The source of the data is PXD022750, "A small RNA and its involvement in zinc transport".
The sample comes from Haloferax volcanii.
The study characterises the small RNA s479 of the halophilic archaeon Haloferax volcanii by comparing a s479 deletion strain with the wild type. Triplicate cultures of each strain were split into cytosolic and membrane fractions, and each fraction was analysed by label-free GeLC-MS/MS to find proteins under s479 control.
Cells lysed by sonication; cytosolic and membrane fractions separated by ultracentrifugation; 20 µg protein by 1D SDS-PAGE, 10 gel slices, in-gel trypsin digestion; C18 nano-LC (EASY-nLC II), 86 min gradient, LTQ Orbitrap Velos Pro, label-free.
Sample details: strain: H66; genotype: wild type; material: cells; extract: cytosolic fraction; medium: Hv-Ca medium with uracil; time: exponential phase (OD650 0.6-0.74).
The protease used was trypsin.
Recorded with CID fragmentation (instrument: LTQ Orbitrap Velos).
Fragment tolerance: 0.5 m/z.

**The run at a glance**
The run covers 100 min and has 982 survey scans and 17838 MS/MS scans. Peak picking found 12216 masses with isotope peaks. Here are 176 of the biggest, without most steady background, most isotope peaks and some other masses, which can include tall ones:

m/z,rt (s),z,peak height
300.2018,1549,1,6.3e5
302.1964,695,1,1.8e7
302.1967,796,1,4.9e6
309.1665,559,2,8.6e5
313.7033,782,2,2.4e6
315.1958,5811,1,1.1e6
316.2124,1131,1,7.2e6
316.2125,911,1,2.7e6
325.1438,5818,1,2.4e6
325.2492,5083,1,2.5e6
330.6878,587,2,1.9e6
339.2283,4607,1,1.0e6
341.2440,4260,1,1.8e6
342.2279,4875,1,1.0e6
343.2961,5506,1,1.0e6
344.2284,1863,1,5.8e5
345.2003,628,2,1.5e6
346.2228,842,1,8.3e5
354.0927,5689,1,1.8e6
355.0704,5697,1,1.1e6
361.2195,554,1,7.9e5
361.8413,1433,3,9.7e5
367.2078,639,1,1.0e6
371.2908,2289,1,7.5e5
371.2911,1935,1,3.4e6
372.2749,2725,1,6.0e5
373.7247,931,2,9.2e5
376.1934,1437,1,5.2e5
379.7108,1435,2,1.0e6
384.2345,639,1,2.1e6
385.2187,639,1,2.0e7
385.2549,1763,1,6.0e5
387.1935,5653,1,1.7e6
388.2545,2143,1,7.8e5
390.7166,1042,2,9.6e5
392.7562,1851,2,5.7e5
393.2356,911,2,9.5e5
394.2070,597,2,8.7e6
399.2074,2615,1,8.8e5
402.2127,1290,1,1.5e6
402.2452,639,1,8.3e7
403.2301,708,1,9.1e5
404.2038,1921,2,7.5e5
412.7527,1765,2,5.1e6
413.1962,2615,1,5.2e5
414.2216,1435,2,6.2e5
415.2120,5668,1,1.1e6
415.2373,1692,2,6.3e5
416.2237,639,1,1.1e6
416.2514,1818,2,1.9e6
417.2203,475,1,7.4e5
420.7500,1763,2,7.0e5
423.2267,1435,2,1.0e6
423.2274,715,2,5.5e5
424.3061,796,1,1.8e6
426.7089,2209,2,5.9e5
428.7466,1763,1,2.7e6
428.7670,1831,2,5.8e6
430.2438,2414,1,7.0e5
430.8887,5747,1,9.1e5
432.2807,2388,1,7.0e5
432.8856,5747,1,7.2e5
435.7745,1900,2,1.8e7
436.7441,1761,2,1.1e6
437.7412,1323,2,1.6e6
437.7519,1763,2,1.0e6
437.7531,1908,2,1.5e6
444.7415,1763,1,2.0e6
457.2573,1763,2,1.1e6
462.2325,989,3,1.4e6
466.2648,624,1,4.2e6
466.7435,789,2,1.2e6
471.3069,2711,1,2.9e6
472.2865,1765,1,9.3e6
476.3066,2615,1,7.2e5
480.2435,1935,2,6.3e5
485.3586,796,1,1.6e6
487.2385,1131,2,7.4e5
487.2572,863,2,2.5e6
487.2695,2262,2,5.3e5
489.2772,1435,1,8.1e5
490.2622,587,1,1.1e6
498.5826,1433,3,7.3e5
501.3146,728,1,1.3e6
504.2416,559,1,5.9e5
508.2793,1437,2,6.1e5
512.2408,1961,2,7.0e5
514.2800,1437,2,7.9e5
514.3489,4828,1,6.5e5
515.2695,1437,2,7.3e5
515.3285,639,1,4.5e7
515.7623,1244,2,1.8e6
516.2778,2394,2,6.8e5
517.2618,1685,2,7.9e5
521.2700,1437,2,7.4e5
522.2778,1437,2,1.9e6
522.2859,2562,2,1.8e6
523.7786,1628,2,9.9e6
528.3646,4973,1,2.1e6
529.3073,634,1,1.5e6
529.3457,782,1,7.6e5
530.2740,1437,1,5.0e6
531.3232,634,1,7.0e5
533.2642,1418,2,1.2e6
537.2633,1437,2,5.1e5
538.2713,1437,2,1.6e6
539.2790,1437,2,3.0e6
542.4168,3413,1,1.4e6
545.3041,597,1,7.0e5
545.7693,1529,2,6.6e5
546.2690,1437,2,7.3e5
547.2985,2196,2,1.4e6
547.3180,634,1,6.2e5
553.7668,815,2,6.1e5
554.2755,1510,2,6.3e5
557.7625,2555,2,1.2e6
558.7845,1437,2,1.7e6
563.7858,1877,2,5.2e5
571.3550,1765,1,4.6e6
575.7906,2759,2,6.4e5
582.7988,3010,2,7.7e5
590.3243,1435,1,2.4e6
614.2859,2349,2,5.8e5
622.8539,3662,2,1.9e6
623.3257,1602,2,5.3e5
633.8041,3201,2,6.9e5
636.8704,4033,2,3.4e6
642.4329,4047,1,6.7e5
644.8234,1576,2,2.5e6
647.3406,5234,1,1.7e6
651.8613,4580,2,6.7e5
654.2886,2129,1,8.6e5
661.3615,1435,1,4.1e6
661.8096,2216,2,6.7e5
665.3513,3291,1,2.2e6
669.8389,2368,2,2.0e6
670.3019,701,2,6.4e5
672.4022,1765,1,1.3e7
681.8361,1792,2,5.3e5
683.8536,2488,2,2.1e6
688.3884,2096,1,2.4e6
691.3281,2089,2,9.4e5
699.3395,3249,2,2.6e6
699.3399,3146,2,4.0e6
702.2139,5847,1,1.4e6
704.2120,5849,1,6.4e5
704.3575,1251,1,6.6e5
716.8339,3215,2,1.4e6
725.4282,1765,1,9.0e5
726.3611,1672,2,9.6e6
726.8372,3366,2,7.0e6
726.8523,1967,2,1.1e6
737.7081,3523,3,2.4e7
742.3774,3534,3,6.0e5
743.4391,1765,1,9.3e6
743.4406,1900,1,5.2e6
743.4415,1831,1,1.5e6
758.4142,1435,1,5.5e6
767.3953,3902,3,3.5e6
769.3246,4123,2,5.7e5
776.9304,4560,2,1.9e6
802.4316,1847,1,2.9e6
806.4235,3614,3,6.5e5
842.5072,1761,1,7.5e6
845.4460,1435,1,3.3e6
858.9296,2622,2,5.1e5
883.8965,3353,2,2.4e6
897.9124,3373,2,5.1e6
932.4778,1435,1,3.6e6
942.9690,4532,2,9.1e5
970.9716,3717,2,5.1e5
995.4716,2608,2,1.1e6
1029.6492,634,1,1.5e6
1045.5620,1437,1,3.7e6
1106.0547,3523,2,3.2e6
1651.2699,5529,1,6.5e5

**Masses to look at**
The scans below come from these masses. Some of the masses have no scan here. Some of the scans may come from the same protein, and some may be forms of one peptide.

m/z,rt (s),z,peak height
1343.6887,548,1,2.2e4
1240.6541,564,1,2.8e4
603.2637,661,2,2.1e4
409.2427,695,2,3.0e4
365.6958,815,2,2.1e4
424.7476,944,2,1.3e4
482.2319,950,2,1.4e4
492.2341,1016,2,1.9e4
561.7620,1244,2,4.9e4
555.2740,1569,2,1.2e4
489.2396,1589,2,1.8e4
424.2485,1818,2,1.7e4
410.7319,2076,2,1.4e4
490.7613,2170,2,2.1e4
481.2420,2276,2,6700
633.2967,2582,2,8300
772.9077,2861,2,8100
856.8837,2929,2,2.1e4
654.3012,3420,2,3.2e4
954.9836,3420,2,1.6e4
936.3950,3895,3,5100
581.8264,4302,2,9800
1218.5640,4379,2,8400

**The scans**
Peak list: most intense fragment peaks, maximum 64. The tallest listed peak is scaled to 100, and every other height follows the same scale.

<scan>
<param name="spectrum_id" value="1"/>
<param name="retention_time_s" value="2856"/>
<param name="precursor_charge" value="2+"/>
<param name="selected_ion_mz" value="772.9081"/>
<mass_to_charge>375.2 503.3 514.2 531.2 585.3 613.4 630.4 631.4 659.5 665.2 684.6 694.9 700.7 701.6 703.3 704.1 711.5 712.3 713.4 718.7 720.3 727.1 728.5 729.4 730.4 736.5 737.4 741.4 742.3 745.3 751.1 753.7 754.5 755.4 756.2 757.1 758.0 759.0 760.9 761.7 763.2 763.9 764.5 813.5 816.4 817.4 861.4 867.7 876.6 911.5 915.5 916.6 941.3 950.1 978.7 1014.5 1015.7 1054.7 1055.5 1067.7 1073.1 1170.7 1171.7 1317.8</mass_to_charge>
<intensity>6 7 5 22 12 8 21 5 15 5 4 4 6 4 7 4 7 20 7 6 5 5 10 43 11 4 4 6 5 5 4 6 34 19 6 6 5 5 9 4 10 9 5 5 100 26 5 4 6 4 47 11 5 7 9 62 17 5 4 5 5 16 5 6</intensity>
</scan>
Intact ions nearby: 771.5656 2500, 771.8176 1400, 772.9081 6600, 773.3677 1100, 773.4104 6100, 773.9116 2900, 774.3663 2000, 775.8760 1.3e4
Match: NIM(ox)GVVVPQIESSR, 90%
Source protein: A-type ATP synthase subunit D (atpD1, D4GZU8)
Annotated peaks:
816.4,y7
915.5,y8
1014.5,y9
1170.7,y11
1317.8,y12
659.5,y12 2+
375.2,b3
531.2,b5
630.4,b6
729.4,b7
1067.7,b10
514.2,b5-NH3
613.4,b6-NH3
711.5,b7-H2O
712.3,b7-NH3
503.3,a5
763.9,parent-H2O 2+
631.4,b6 isotope
713.4,b7-NH3 isotope
730.4,b7 isotope
817.4,y7 isotope
916.6,y8 isotope
1015.7,y9 isotope
1171.7,y11 isotope

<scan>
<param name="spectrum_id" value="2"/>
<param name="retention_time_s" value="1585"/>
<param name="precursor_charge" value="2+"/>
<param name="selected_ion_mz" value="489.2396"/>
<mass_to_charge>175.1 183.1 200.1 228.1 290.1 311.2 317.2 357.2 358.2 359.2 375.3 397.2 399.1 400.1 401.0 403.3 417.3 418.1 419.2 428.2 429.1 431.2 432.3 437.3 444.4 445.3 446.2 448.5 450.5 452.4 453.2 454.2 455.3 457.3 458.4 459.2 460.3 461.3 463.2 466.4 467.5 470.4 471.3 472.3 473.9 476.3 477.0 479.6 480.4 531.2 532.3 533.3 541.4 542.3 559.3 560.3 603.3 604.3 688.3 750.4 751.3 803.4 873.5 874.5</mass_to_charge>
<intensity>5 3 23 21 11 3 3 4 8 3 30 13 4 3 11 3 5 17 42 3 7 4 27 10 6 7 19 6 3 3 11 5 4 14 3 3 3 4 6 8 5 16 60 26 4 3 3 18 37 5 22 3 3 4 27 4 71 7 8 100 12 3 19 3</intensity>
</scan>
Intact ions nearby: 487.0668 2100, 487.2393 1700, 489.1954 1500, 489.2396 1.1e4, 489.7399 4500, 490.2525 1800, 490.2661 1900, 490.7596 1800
Match: NLM(ox)AIEDR, 99%
Source protein: A-type ATP synthase subunit D (atpD1, D4GZU8)
Annotated peaks:
175.1,y1
290.1,y2
419.2,y3
532.3,y4
603.3,y5
750.4,y6
432.3,y7 2+
228.1,b2
375.3,b3
446.2,b4
559.3,b5
688.3,b6
803.4,b7
357.2,b3-H2O
358.2,b3-NH3
428.2,b4-H2O
429.1,b4-NH3
541.4,b5-H2O
542.3,b5-NH3
200.1,a2
480.4,parent-H2O 2+
533.3,y4 isotope
560.3,b5 isotope
604.3,y5 isotope
751.3,y6 isotope

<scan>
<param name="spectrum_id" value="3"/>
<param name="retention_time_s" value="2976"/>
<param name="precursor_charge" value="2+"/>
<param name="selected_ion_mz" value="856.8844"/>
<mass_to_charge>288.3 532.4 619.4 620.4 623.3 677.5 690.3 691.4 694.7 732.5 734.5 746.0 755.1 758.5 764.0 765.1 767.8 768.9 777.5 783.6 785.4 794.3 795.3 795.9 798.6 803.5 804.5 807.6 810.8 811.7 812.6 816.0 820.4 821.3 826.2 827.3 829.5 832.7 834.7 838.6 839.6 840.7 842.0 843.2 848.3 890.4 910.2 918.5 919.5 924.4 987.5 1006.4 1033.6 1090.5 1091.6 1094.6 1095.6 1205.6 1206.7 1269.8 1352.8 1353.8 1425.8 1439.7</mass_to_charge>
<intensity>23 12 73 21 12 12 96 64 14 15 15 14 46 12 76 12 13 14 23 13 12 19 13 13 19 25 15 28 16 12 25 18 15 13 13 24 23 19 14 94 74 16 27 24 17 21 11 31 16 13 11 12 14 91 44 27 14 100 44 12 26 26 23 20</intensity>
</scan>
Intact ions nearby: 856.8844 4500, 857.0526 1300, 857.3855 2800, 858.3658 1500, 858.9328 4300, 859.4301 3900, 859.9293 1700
Match: VSSSFDGDDLASEDLR, 99%
Source protein: NAD(P)H-dependent oxidoreductase (JK351_16270, A0A8T5CRD3)
Annotated peaks:
288.3,y2
532.4,y4
619.4,y5
690.3,y6
803.5,y7
918.5,y8
1033.6,y9
1090.5,y10
1205.6,y11
1352.8,y12
1439.7,y13
764.0,y14 2+
807.6,y15 2+
623.3,b6
1094.6,b11
1425.8,b14
755.1,y14-H2O 2+
777.5,b8-H2O
620.4,y5 isotope
804.5,y7 isotope
919.5,y8 isotope
1091.6,y10 isotope
1095.6,b11 isotope
1206.7,y11 isotope
1353.8,y12 isotope

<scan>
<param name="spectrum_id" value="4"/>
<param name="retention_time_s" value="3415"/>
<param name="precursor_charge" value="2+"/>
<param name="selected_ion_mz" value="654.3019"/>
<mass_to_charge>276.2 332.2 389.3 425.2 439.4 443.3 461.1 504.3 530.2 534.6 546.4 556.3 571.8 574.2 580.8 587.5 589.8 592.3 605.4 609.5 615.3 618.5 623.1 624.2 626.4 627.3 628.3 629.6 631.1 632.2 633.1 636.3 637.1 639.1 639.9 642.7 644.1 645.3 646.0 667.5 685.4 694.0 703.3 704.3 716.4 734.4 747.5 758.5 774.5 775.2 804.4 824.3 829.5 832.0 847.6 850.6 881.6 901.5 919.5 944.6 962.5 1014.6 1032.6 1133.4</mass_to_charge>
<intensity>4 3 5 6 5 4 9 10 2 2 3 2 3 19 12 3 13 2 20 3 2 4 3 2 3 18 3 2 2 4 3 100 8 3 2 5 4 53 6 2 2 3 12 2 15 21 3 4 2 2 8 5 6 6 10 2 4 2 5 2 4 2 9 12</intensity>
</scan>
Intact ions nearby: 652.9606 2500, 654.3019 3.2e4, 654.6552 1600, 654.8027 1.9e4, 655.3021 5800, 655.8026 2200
Match: (ac)-STDDLETDLTR, 99%
Source protein: Phosphate transport system permease protein (C498_07160, A0A384KMH8)
Annotated peaks:
276.2,y2
389.3,y3
504.3,y4
605.4,y5
734.4,y6
847.6,y7
962.5,y8
589.8,y10 2+
461.1,b4
574.2,b5
703.3,b6
804.4,b7
919.5,b8
1032.6,b9
1133.4,b10
716.4,y6-H2O
829.5,y7-H2O
580.8,y10-H2O 2+
443.3,b4-H2O
556.3,b5-H2O
685.4,b6-H2O
645.3,parent-H2O 2+
704.3,b6 isotope

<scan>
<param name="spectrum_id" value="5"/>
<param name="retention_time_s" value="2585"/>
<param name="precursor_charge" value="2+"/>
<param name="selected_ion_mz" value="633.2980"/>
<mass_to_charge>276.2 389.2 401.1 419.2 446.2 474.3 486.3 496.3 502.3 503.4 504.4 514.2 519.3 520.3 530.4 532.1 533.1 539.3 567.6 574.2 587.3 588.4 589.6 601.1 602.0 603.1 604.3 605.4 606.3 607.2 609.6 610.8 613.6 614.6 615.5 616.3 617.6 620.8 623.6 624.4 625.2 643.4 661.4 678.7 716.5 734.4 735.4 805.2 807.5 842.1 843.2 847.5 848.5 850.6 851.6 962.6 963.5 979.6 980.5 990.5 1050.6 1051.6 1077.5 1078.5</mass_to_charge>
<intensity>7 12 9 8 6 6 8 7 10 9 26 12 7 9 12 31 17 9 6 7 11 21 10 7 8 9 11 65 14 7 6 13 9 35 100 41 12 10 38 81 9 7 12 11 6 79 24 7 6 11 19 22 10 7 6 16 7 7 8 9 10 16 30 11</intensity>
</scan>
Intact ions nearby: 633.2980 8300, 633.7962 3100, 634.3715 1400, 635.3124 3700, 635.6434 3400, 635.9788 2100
Compared with scan 4, this peptide measures about 42.01 Da lighter. Recurring here: scan 4's y3, y4, y5, y6, y7 and y8. Shifted by that mass: scan 4's b4 to 419.2, b5 to 532.1, b6 to 661.4, b9 to 990.5.
Match: STDDLETDLTR, 99%
Source protein: Phosphate transport system permease protein (C498_07160, A0A384KMH8)
Annotated peaks:
389.2,y3
504.4,y4
605.4,y5
734.4,y6
847.5,y7
962.6,y8
1077.5,y9
539.3,y9 2+
419.2,b4
532.1,b5
661.4,b6
990.5,b9
486.3,y4-H2O
587.3,y5-H2O
588.4,y5-NH3
716.5,y6-H2O
401.1,b4-H2O
514.2,b5-H2O
643.4,b6-H2O
624.4,parent-H2O 2+
589.6,y5-NH3 isotope
606.3,y5 isotope
735.4,y6 isotope
848.5,y7 isotope
963.5,y8 isotope
1078.5,y9 isotope

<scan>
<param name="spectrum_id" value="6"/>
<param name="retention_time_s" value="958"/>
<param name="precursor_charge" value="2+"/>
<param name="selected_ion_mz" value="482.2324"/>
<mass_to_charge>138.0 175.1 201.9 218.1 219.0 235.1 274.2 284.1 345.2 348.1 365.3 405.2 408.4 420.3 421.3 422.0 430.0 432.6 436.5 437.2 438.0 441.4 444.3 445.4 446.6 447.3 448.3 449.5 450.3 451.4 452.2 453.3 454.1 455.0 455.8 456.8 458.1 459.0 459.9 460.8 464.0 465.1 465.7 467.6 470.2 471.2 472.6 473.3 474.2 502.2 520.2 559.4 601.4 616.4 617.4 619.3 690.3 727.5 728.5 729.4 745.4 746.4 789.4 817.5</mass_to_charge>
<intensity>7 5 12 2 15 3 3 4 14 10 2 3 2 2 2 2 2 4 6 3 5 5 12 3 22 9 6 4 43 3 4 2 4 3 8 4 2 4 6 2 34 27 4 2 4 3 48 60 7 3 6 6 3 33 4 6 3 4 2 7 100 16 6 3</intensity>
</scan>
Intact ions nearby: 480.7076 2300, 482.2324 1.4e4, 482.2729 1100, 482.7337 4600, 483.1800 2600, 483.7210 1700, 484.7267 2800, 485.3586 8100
Match: AM(ox)EGDVAVR, 99%
Source protein: A-type ATP synthase subunit D (atpD1, D4GZU8)
Annotated peaks:
175.1,y1
274.2,y2
345.2,y3
444.3,y4
616.4,y6
745.4,y7
446.6,y8 2+
219.0,b2
348.1,b3
405.2,b4
520.2,b5
619.3,b6
690.3,b7
789.4,b8
727.5,y7-H2O
502.2,b5-H2O
473.3,parent-H2O 2+
445.4,y4 isotope
617.4,y6 isotope
728.5,y7-H2O isotope
746.4,y7 isotope

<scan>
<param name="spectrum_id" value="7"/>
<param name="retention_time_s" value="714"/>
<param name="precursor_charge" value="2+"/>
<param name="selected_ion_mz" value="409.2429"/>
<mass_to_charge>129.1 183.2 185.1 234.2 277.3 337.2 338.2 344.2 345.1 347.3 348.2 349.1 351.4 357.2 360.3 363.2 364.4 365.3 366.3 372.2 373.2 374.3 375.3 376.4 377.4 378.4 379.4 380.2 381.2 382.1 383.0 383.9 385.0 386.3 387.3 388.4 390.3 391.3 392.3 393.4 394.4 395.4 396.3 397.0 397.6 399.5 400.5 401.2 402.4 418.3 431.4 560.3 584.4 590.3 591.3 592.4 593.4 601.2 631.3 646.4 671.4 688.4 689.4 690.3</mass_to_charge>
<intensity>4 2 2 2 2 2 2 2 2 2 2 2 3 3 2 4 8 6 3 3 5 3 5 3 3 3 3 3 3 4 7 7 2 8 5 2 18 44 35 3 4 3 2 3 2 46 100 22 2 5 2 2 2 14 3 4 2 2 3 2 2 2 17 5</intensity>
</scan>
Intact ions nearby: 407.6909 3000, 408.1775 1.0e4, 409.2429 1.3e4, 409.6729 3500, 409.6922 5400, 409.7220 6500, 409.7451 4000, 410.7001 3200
Match: KVGDIASK, 95%
Source protein: Large ribosomal subunit protein uL2 (rpl2, A0A558GB24)
Annotated peaks:
418.3,y4
590.3,y6
689.4,y7
400.5,parent-H2O 2+
591.3,y6 isotope
690.3,y7 isotope

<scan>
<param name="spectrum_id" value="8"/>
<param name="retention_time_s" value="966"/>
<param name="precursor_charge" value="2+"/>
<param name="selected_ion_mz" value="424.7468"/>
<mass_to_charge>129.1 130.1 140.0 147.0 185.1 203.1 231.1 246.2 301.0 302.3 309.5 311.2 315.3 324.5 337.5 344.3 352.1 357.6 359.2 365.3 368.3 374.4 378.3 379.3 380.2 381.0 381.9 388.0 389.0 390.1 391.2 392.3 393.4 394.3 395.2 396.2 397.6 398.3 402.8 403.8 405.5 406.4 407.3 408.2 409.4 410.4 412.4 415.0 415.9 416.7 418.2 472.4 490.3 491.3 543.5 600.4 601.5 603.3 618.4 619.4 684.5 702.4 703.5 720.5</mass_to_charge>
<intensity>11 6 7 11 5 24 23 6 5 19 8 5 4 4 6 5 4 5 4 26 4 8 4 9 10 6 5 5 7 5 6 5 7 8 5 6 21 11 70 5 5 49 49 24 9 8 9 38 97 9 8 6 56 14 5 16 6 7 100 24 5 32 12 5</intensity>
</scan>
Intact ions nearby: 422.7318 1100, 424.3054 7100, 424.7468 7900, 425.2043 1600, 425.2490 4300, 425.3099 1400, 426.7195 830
Match: TEKPFVK, 90%
Source protein: Large ribosomal subunit protein uL2 (rpl2, A0A558GB24)
Annotated peaks:
147.0,y1
246.2,y2
393.4,y3
490.3,y4
618.4,y5
231.1,b2
359.2,b3
603.3,b5
302.3,b5 2+
702.4,b6
129.1,y1-H2O
600.4,y5-H2O
684.5,b6-H2O
203.1,a2
415.9,parent-H2O 2+
491.3,y4 isotope
601.5,y5-H2O isotope
619.4,y5 isotope
703.5,b6 isotope

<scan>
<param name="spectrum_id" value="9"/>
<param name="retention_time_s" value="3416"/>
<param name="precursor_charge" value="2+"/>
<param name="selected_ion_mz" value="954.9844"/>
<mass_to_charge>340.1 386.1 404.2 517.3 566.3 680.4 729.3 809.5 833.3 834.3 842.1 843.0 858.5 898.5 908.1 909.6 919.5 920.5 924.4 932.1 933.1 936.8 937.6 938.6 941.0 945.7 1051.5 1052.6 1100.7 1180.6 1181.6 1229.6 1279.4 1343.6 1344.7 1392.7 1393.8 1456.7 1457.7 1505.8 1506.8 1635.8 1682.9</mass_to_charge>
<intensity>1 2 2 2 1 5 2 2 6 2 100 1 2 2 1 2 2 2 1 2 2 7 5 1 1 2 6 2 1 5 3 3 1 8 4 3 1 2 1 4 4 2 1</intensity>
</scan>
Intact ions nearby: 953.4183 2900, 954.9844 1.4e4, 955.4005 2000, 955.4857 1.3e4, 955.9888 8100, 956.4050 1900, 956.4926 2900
Match: LLPELYENQEYIEQK, 99%
Source protein: A-type ATP synthase subunit D (atpD1, D4GZU8)
Annotated peaks:
404.2,y3
517.3,y4
680.4,y5
809.5,y6
1051.5,y8
1180.6,y9
1343.6,y10
1456.7,y11
842.1,y13 2+
858.5,b7
1100.7,b9
1229.6,b10
1392.7,b11
1505.8,b12
919.5,y7-H2O
1052.6,y8 isotope
1181.6,y9 isotope
1344.7,y10 isotope
1393.8,b11 isotope
1457.7,y11 isotope
1506.8,b12 isotope

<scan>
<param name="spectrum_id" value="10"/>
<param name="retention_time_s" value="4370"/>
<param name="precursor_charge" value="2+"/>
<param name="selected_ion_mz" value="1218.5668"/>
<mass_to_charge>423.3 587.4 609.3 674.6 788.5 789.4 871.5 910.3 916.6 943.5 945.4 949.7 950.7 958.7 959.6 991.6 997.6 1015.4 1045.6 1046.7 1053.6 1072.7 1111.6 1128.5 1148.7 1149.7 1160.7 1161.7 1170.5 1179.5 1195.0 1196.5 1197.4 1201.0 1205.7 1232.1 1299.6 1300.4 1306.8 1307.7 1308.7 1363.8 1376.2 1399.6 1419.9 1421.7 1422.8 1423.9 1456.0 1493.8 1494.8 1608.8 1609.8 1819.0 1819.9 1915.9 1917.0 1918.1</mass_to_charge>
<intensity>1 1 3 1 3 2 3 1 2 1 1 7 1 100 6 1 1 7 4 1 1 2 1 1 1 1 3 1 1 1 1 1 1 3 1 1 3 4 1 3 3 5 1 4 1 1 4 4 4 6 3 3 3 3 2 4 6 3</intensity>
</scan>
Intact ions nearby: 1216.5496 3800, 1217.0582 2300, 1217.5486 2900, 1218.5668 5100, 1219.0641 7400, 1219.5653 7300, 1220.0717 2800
Match: EYDLPPLDADFDEQGGSAELVR, 99%
Source protein: NAD(P)H-dependent oxidoreductase (JK351_16270, A0A8T5CRD3)
Annotated peaks:
788.5,y8
1045.6,y10
1160.7,y11
1307.7,y12
1422.8,y13
1493.8,y14
1608.8,y15
1819.0,y17
1915.9,y18
958.7,y18 2+
943.5,b8
949.7,y18-H2O 2+
1111.6,b10-H2O
789.4,y8 isotope
1046.7,y10 isotope
1161.7,y11 isotope
1308.7,y12 isotope
1494.8,y14 isotope
1609.8,y15 isotope
1819.9,y17 isotope
1917.0,y18 isotope

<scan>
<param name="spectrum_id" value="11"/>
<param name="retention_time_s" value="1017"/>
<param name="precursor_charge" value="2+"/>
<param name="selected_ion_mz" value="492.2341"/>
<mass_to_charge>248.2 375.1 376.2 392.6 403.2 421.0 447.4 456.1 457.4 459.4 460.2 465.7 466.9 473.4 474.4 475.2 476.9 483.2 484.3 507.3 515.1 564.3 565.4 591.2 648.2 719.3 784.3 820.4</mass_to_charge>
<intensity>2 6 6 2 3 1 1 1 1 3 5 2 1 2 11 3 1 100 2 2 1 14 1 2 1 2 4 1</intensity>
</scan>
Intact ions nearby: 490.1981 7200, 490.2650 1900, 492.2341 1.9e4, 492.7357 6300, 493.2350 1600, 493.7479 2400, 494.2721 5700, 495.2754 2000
Match: QAGYGMGATK, 99%
Source protein: Phosphate transport system permease protein (C498_07160, A0A384KMH8)
Annotated peaks:
248.2,y2
376.2,y4
564.3,y6
784.3,y8
392.6,y8 2+
403.2,b4-NH3
460.2,b5-NH3
591.2,b6-NH3
483.2,parent-H2O 2+
565.4,y6 isotope

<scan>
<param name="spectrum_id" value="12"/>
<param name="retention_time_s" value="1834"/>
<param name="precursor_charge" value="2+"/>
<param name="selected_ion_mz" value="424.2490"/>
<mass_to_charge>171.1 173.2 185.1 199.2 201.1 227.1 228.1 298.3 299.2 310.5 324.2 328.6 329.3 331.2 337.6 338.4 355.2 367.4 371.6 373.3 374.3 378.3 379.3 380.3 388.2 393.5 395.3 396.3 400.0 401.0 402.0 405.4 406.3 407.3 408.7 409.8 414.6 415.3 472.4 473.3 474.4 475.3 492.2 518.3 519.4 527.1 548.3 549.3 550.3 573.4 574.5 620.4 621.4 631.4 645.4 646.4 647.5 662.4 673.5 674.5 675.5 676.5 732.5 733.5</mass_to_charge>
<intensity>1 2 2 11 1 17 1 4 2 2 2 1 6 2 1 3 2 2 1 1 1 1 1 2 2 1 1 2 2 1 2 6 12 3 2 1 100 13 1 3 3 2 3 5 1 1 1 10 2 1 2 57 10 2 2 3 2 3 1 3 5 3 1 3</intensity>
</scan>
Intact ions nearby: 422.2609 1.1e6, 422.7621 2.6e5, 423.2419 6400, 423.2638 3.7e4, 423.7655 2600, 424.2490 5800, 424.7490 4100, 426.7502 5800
Match: LLAGYPGR via the M+1 peak, 95%
Source protein: Major facilitator superfamily transport protein (HVO_A0565, D4GRM6)
Annotated peaks:
329.3,y3
549.3,y5
620.4,y6
733.5,y7
367.4,y7 2+
227.1,b2
298.3,b3
518.3,b5
199.2,a2
414.6,parent-H2O 2+
519.4,b5 isotope
550.3,y5 isotope
621.4,y6 isotope

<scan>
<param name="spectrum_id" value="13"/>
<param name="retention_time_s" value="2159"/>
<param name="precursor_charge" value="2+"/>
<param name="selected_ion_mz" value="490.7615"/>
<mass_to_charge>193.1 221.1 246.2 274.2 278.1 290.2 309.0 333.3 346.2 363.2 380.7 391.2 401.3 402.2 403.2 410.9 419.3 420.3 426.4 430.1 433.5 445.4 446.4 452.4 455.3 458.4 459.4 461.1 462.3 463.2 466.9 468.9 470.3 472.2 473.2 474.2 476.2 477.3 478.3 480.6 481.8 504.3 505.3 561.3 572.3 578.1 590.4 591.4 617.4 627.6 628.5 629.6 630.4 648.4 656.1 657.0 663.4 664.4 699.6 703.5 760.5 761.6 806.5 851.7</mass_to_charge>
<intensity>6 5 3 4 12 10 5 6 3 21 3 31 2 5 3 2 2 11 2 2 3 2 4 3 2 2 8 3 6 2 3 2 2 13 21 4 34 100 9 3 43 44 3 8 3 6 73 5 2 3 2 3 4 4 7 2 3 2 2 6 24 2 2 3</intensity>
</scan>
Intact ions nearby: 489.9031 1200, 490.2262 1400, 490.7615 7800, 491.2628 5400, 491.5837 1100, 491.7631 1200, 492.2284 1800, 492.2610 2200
Match: GYGLLGSSAR, 99%
Source protein: A-type ATP synthase subunit D (atpD1, D4GZU8)
Annotated peaks:
246.2,y2
333.3,y3
420.3,y4
477.3,y5
590.4,y6
703.5,y7
760.5,y8
221.1,b2
278.1,b3
391.2,b4
504.3,b5
561.3,b6
648.4,b7
806.5,b9
459.4,y5-H2O
572.3,y6-H2O
630.4,b7-H2O
193.1,a2
363.2,a4
481.8,parent-H2O 2+
478.3,y5 isotope
505.3,b5 isotope
591.4,y6 isotope
761.6,y8 isotope

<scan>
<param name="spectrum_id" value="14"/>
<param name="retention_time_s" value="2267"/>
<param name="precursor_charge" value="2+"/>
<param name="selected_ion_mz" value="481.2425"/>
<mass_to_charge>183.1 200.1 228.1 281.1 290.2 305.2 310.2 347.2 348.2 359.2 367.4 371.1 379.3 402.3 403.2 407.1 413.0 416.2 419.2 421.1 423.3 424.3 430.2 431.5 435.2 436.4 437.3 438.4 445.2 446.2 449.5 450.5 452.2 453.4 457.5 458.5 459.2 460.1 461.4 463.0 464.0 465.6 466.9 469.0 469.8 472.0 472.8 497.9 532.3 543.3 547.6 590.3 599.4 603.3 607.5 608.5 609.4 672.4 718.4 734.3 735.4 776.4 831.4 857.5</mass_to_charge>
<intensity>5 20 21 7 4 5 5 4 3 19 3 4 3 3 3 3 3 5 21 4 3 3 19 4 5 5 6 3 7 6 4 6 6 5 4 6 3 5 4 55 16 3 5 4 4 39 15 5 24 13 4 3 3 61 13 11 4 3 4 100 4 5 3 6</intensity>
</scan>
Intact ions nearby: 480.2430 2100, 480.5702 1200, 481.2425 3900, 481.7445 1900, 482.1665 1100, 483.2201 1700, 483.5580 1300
Compared with scan 2, this peptide measures about 15.99 Da lighter. The peaks in common include that scan's b2, y2, y3, y4 and y5. Moved by the same mass: scan 2's b3 to 359.2, b4 to 430.2, b5 to 543.3, b6 to 672.4, y6 to 734.3.
Match: NLMAIEDR, 99%
Source protein: A-type ATP synthase subunit D (atpD1, D4GZU8)
Annotated peaks:
290.2,y2
419.2,y3
532.3,y4
603.3,y5
734.3,y6
228.1,b2
359.2,b3
430.2,b4
543.3,b5
672.4,b6
200.1,a2
472.0,parent-H2O 2+
735.4,y6 isotope

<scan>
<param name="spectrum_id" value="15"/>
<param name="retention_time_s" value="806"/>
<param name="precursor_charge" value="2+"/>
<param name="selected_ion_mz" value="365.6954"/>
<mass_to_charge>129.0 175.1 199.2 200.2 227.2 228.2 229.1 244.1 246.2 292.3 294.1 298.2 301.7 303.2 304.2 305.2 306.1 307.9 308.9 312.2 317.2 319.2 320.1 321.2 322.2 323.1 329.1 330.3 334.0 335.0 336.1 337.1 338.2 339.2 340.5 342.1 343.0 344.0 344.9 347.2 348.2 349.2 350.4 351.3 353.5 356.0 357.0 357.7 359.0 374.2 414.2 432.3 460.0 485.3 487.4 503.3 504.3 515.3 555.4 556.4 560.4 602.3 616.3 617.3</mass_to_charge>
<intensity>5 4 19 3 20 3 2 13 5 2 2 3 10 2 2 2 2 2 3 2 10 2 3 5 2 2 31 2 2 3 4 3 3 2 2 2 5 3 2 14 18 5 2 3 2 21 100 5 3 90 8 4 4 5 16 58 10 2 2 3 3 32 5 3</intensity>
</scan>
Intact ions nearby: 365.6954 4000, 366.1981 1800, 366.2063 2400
Match: GADLGAAR, 99%
Source protein: Major facilitator superfamily transport protein (HVO_A0565, D4GRM6)
Annotated peaks:
175.1,y1
246.2,y2
317.2,y3
374.2,y4
487.4,y5
602.3,y6
301.7,y6 2+
129.0,b2
244.1,b3
414.2,b5
485.3,b6
556.4,b7
357.0,parent-H2O 2+

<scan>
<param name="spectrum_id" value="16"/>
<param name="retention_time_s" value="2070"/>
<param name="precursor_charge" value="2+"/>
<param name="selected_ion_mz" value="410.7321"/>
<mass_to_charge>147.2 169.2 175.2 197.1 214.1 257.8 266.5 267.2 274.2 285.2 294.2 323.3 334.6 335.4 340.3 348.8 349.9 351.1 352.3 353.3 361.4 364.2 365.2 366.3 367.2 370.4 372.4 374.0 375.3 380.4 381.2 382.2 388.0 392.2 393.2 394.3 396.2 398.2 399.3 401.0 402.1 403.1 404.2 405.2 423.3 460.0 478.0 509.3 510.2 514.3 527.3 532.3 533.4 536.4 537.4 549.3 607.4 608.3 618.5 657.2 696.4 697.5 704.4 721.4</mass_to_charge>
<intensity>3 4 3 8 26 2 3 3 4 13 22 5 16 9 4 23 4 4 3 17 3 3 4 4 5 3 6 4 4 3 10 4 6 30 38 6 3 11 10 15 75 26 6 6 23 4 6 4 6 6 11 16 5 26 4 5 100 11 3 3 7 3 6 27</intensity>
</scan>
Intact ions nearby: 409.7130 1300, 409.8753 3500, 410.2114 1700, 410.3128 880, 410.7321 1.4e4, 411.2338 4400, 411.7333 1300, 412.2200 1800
Match: VNALEFK, 99%
Source protein: A-type ATP synthase subunit D (atpD1, D4GZU8)
Annotated peaks:
147.2,y1
294.2,y2
423.3,y3
536.4,y4
607.4,y5
721.4,y6
214.1,b2
285.2,b3
398.2,b4
527.3,b5
704.4,y6-NH3
197.1,b2-NH3
267.2,b3-H2O
381.2,b4-NH3
509.3,b5-H2O
510.2,b5-NH3
402.1,parent-H2O 2+
382.2,b4-NH3 isotope
537.4,y4 isotope
608.3,y5 isotope

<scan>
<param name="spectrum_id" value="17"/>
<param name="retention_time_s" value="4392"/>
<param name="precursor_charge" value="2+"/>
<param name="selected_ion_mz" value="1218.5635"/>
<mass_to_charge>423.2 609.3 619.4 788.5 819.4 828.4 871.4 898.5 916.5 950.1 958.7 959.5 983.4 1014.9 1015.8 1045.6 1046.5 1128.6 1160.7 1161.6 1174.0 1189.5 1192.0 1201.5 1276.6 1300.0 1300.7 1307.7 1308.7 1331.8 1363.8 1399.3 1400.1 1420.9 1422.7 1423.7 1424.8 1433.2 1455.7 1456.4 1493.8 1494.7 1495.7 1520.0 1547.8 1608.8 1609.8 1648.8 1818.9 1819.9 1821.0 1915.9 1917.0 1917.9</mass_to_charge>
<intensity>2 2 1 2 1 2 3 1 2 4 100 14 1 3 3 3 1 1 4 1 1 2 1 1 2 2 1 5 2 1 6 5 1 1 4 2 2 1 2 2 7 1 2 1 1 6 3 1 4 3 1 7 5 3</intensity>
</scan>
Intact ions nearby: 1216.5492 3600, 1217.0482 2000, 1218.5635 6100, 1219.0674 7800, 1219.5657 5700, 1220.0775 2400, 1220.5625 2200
Same precursor as scan 10 and at about the same time. The peaks in common include that scan's y11, y12, y13, y14, y15, y17, y18 and y18 2+.
Match: EYDLPPLDADFDEQGGSAELVR, 90%
Source protein: NAD(P)H-dependent oxidoreductase (JK351_16270, A0A8T5CRD3)
Annotated peaks:
788.5,y8
916.5,y9
1045.6,y10
1160.7,y11
1307.7,y12
1422.7,y13
1493.8,y14
1608.8,y15
1818.9,y17
1915.9,y18
958.7,y18 2+
828.4,b7
1046.5,y10 isotope
1161.6,y11 isotope
1308.7,y12 isotope
1423.7,y13 isotope
1494.7,y14 isotope
1609.8,y15 isotope
1819.9,y17 isotope
1917.0,y18 isotope

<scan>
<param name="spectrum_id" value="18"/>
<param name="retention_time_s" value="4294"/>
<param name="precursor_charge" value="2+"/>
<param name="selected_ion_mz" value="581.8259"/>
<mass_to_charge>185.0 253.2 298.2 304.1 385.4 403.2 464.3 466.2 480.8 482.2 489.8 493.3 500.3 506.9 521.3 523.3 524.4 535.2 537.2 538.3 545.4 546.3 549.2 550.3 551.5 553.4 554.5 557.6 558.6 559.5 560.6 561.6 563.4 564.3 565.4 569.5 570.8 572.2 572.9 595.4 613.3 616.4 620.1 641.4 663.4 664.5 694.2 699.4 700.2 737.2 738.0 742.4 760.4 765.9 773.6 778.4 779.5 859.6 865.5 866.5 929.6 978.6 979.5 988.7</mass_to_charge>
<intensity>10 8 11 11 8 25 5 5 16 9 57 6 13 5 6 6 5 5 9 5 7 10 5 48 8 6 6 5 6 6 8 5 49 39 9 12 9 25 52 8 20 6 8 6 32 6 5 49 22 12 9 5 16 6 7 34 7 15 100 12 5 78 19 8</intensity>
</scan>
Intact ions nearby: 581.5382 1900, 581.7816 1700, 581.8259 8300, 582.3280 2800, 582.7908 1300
Match: ALLSDLFVER, 99%
Source protein: Major facilitator superfamily transport protein (HVO_A0565, D4GRM6)
Annotated peaks:
304.1,y2
403.2,y3
550.3,y4
663.4,y5
778.4,y6
865.5,y7
978.6,y8
489.8,y8 2+
546.3,y9 2+
185.0,b2
298.2,b3
500.3,b5
613.3,b6
760.4,b7
859.6,b8
988.7,b9
480.8,y8-H2O 2+
482.2,b5-H2O
595.4,b6-H2O
742.4,b7-H2O
572.9,parent-H2O 2+
551.5,y4 isotope
664.5,y5 isotope
779.5,y6 isotope
866.5,y7 isotope
979.5,y8 isotope

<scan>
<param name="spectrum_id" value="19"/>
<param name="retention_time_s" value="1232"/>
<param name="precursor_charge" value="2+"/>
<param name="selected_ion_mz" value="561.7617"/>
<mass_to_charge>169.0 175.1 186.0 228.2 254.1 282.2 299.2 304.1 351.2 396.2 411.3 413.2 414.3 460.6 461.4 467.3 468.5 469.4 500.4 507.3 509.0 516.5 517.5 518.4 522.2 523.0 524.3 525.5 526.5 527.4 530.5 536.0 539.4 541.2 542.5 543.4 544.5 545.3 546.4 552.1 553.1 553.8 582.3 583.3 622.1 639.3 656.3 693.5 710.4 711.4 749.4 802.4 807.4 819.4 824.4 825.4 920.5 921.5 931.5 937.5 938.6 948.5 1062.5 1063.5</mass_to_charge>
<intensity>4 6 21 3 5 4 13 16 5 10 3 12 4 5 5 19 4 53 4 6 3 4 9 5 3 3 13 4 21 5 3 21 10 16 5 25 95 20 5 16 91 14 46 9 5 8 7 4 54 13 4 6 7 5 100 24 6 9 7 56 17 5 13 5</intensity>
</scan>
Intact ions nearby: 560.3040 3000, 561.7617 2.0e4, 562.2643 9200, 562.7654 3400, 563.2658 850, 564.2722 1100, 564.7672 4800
Match: ANLNQDYER, 99%
Source protein: A-type ATP synthase subunit D (atpD1, D4GZU8)
Annotated peaks:
175.1,y1
304.1,y2
467.3,y3
582.3,y4
710.4,y5
824.4,y6
937.5,y7
469.4,y7 2+
526.5,y8 2+
186.0,b2
299.2,b3
413.2,b4
541.2,b5
656.3,b6
819.4,b7
948.5,b8
807.4,y6-NH3
517.5,y8-H2O 2+
169.0,b2-NH3
282.2,b3-NH3
396.2,b4-NH3
524.3,b5-NH3
639.3,b6-NH3
802.4,b7-NH3
931.5,b8-NH3
553.1,parent-H2O 2+
414.3,b4 isotope
468.5,y3 isotope
525.5,b5-NH3 isotope
583.3,y4 isotope
711.4,y5 isotope
825.4,y6 isotope
938.6,y7 isotope

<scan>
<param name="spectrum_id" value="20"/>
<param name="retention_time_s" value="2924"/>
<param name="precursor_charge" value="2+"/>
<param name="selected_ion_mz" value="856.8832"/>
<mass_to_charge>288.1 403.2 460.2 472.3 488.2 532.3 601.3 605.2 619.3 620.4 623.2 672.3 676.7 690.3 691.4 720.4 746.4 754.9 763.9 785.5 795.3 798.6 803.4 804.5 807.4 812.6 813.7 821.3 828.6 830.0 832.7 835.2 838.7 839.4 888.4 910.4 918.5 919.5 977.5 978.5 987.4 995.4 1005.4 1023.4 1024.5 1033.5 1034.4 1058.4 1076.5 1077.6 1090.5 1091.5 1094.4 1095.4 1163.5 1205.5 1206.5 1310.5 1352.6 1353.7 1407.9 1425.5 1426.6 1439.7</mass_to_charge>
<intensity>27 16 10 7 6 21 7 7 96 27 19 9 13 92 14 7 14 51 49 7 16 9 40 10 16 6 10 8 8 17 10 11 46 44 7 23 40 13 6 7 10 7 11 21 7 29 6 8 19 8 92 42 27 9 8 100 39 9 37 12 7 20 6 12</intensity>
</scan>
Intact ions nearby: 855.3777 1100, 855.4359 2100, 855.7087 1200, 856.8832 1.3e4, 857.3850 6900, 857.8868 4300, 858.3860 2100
Same precursor as scan 3. The peaks in common include scan 3's y8, y9, y10, y11, y12, y13, y14 2+ and y15 2+.
Match: VSSSFDGDDLASEDLR, 99%
Source protein: NAD(P)H-dependent oxidoreductase (JK351_16270, A0A8T5CRD3)
Annotated peaks:
288.1,y2
403.2,y3
532.3,y4
619.3,y5
690.3,y6
803.4,y7
918.5,y8
460.2,y8 2+
1033.5,y9
1090.5,y10
1205.5,y11
1352.6,y12
676.7,y12 2+
1439.7,y13
720.4,y13 2+
763.9,y14 2+
807.4,y15 2+
623.2,b6
795.3,b8
910.4,b9
1023.4,b10
1094.4,b11
1310.5,b13
1425.5,b14
601.3,y5-H2O
672.3,y6-H2O
785.5,y7-H2O
605.2,b6-H2O
1005.4,b10-H2O
1076.5,b11-H2O
1163.5,b12-H2O
995.4,a10
620.4,y5 isotope
691.4,y6 isotope
804.5,y7 isotope
919.5,y8 isotope
1024.5,b10 isotope
1034.4,y9 isotope
1077.6,b11-H2O isotope
1091.5,y10 isotope
1095.4,b11 isotope
1206.5,y11 isotope
1353.7,y12 isotope
1426.6,b14 isotope

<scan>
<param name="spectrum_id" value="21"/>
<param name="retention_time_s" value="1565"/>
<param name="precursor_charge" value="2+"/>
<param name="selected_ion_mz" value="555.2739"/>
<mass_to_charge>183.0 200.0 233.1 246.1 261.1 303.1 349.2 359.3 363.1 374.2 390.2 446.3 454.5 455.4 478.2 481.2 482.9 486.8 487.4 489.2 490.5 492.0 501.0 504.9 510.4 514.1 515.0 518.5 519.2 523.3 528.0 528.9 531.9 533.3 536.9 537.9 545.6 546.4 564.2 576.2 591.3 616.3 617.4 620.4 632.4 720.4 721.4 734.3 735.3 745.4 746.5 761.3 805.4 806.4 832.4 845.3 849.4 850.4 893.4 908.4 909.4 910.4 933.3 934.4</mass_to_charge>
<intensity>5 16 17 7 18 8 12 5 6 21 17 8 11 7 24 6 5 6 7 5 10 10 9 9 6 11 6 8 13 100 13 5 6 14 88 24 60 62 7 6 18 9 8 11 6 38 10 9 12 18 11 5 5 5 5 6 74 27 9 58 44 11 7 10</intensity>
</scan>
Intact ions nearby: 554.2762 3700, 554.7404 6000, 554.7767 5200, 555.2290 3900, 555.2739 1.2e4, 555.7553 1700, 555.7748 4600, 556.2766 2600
Match: M(ox)LEEIETTK, 99%
Source protein: A-type ATP synthase subunit D (atpD1, D4GZU8)
Annotated peaks:
349.2,y3
478.2,y4
591.3,y5
720.4,y6
849.4,y7
261.1,b2
390.2,b3
519.2,b4
632.4,b5
761.3,b6
832.4,y7-NH3
845.3,b7-NH3
233.1,a2
546.4,parent-H2O 2+
721.4,y6 isotope
850.4,y7 isotope

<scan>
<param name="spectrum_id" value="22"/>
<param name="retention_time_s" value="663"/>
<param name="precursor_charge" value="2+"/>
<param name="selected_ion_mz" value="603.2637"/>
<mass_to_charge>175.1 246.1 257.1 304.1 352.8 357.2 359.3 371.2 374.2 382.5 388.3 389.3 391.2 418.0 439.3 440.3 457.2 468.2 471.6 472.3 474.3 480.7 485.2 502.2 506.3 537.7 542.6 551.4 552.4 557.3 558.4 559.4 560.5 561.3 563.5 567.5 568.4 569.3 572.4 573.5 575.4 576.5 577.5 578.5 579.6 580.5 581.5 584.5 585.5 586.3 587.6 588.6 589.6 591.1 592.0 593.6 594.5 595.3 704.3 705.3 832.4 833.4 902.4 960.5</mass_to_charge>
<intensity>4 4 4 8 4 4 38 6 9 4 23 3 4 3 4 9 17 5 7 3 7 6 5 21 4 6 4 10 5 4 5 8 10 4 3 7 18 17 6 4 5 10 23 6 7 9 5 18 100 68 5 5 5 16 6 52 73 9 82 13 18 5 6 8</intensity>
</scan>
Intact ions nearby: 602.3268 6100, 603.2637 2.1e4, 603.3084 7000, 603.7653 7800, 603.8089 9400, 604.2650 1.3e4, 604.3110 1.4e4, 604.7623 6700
Match: MNQQPTSDER, 99%
Source protein: Major facilitator superfamily transport protein (HVO_A0565, D4GRM6)
Annotated peaks:
175.1,y1
304.1,y2
506.3,y4
704.3,y6
352.8,y6 2+
832.4,y7
960.5,y8
246.1,b2
374.2,b3
502.2,b4
902.4,b8
357.2,b3-NH3
485.2,b4-NH3
474.3,a4
594.5,parent-H2O 2+
705.3,y6 isotope
833.4,y7 isotope

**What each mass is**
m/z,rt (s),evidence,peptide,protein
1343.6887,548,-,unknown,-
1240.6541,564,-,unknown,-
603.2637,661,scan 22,MNQQPTSDER,Major facilitator superfamily transport protein (D4GRM6)
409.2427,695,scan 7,KVGDIASK,rpl2
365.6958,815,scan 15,GADLGAAR,Major facilitator superfamily transport protein (D4GRM6)
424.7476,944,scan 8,TEKPFVK,rpl2
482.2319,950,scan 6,AM(ox)EGDVAVR,atpD1
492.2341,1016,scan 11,QAGYGMGATK,Phosphate transport system permease protein (A0A384KMH8)
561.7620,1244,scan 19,ANLNQDYER,atpD1
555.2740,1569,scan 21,M(ox)LEEIETTK,atpD1
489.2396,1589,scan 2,NLM(ox)AIEDR,atpD1
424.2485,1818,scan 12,LLAGYPGR via the M+1 peak,Major facilitator superfamily transport protein (D4GRM6)
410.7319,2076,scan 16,VNALEFK,atpD1
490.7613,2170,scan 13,GYGLLGSSAR,atpD1
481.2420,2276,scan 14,NLMAIEDR,atpD1
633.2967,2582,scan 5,STDDLETDLTR,Phosphate transport system permease protein (A0A384KMH8)
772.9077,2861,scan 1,NIM(ox)GVVVPQIESSR,atpD1
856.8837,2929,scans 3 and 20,VSSSFDGDDLASEDLR,NAD(P)H-dependent oxidoreductase (A0A8T5CRD3)
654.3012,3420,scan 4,(ac)-STDDLETDLTR,Phosphate transport system permease protein (A0A384KMH8)
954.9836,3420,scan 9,LLPELYENQEYIEQK,atpD1
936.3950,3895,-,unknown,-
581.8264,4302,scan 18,ALLSDLFVER,Major facilitator superfamily transport protein (D4GRM6)
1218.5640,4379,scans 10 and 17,EYDLPPLDADFDEQGGSAELVR,NAD(P)H-dependent oxidoreductase (A0A8T5CRD3)

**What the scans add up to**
- Scans 1, 2, 6, 9, 13, 14, 16, 19 and 21: 8 peptides of A-type ATP synthase subunit D (atpD1, D4GZU8). These scans cover residues 11-18, 52-60, 70-78, 96-109, 118-127, 155-163 and 166-187 of its 235 residues.
- Scans 3, 10, 17 and 20: 2 peptides of NAD(P)H-dependent oxidoreductase (JK351_16270, A0A8T5CRD3). These scans cover residues 44-65 and 144-159 of its 192 residues.
- Scans 4, 5 and 11: 2 peptides of Phosphate transport system permease protein (C498_07160, A0A384KMH8). These scans cover residues 2-12 and 199-208 of its 319 residues.
- Scans 7 and 8: 2 peptides of Large ribosomal subunit protein uL2 (rpl2, A0A558GB24). These scans cover residues 165-171 and 224-231 of its 241 residues.
- Scans 12, 15, 18 and 22: 4 peptides of Major facilitator superfamily transport protein (HVO_A0565, D4GRM6). These scans cover residues 1-18, 129-138 and 340-347 of its 395 residues.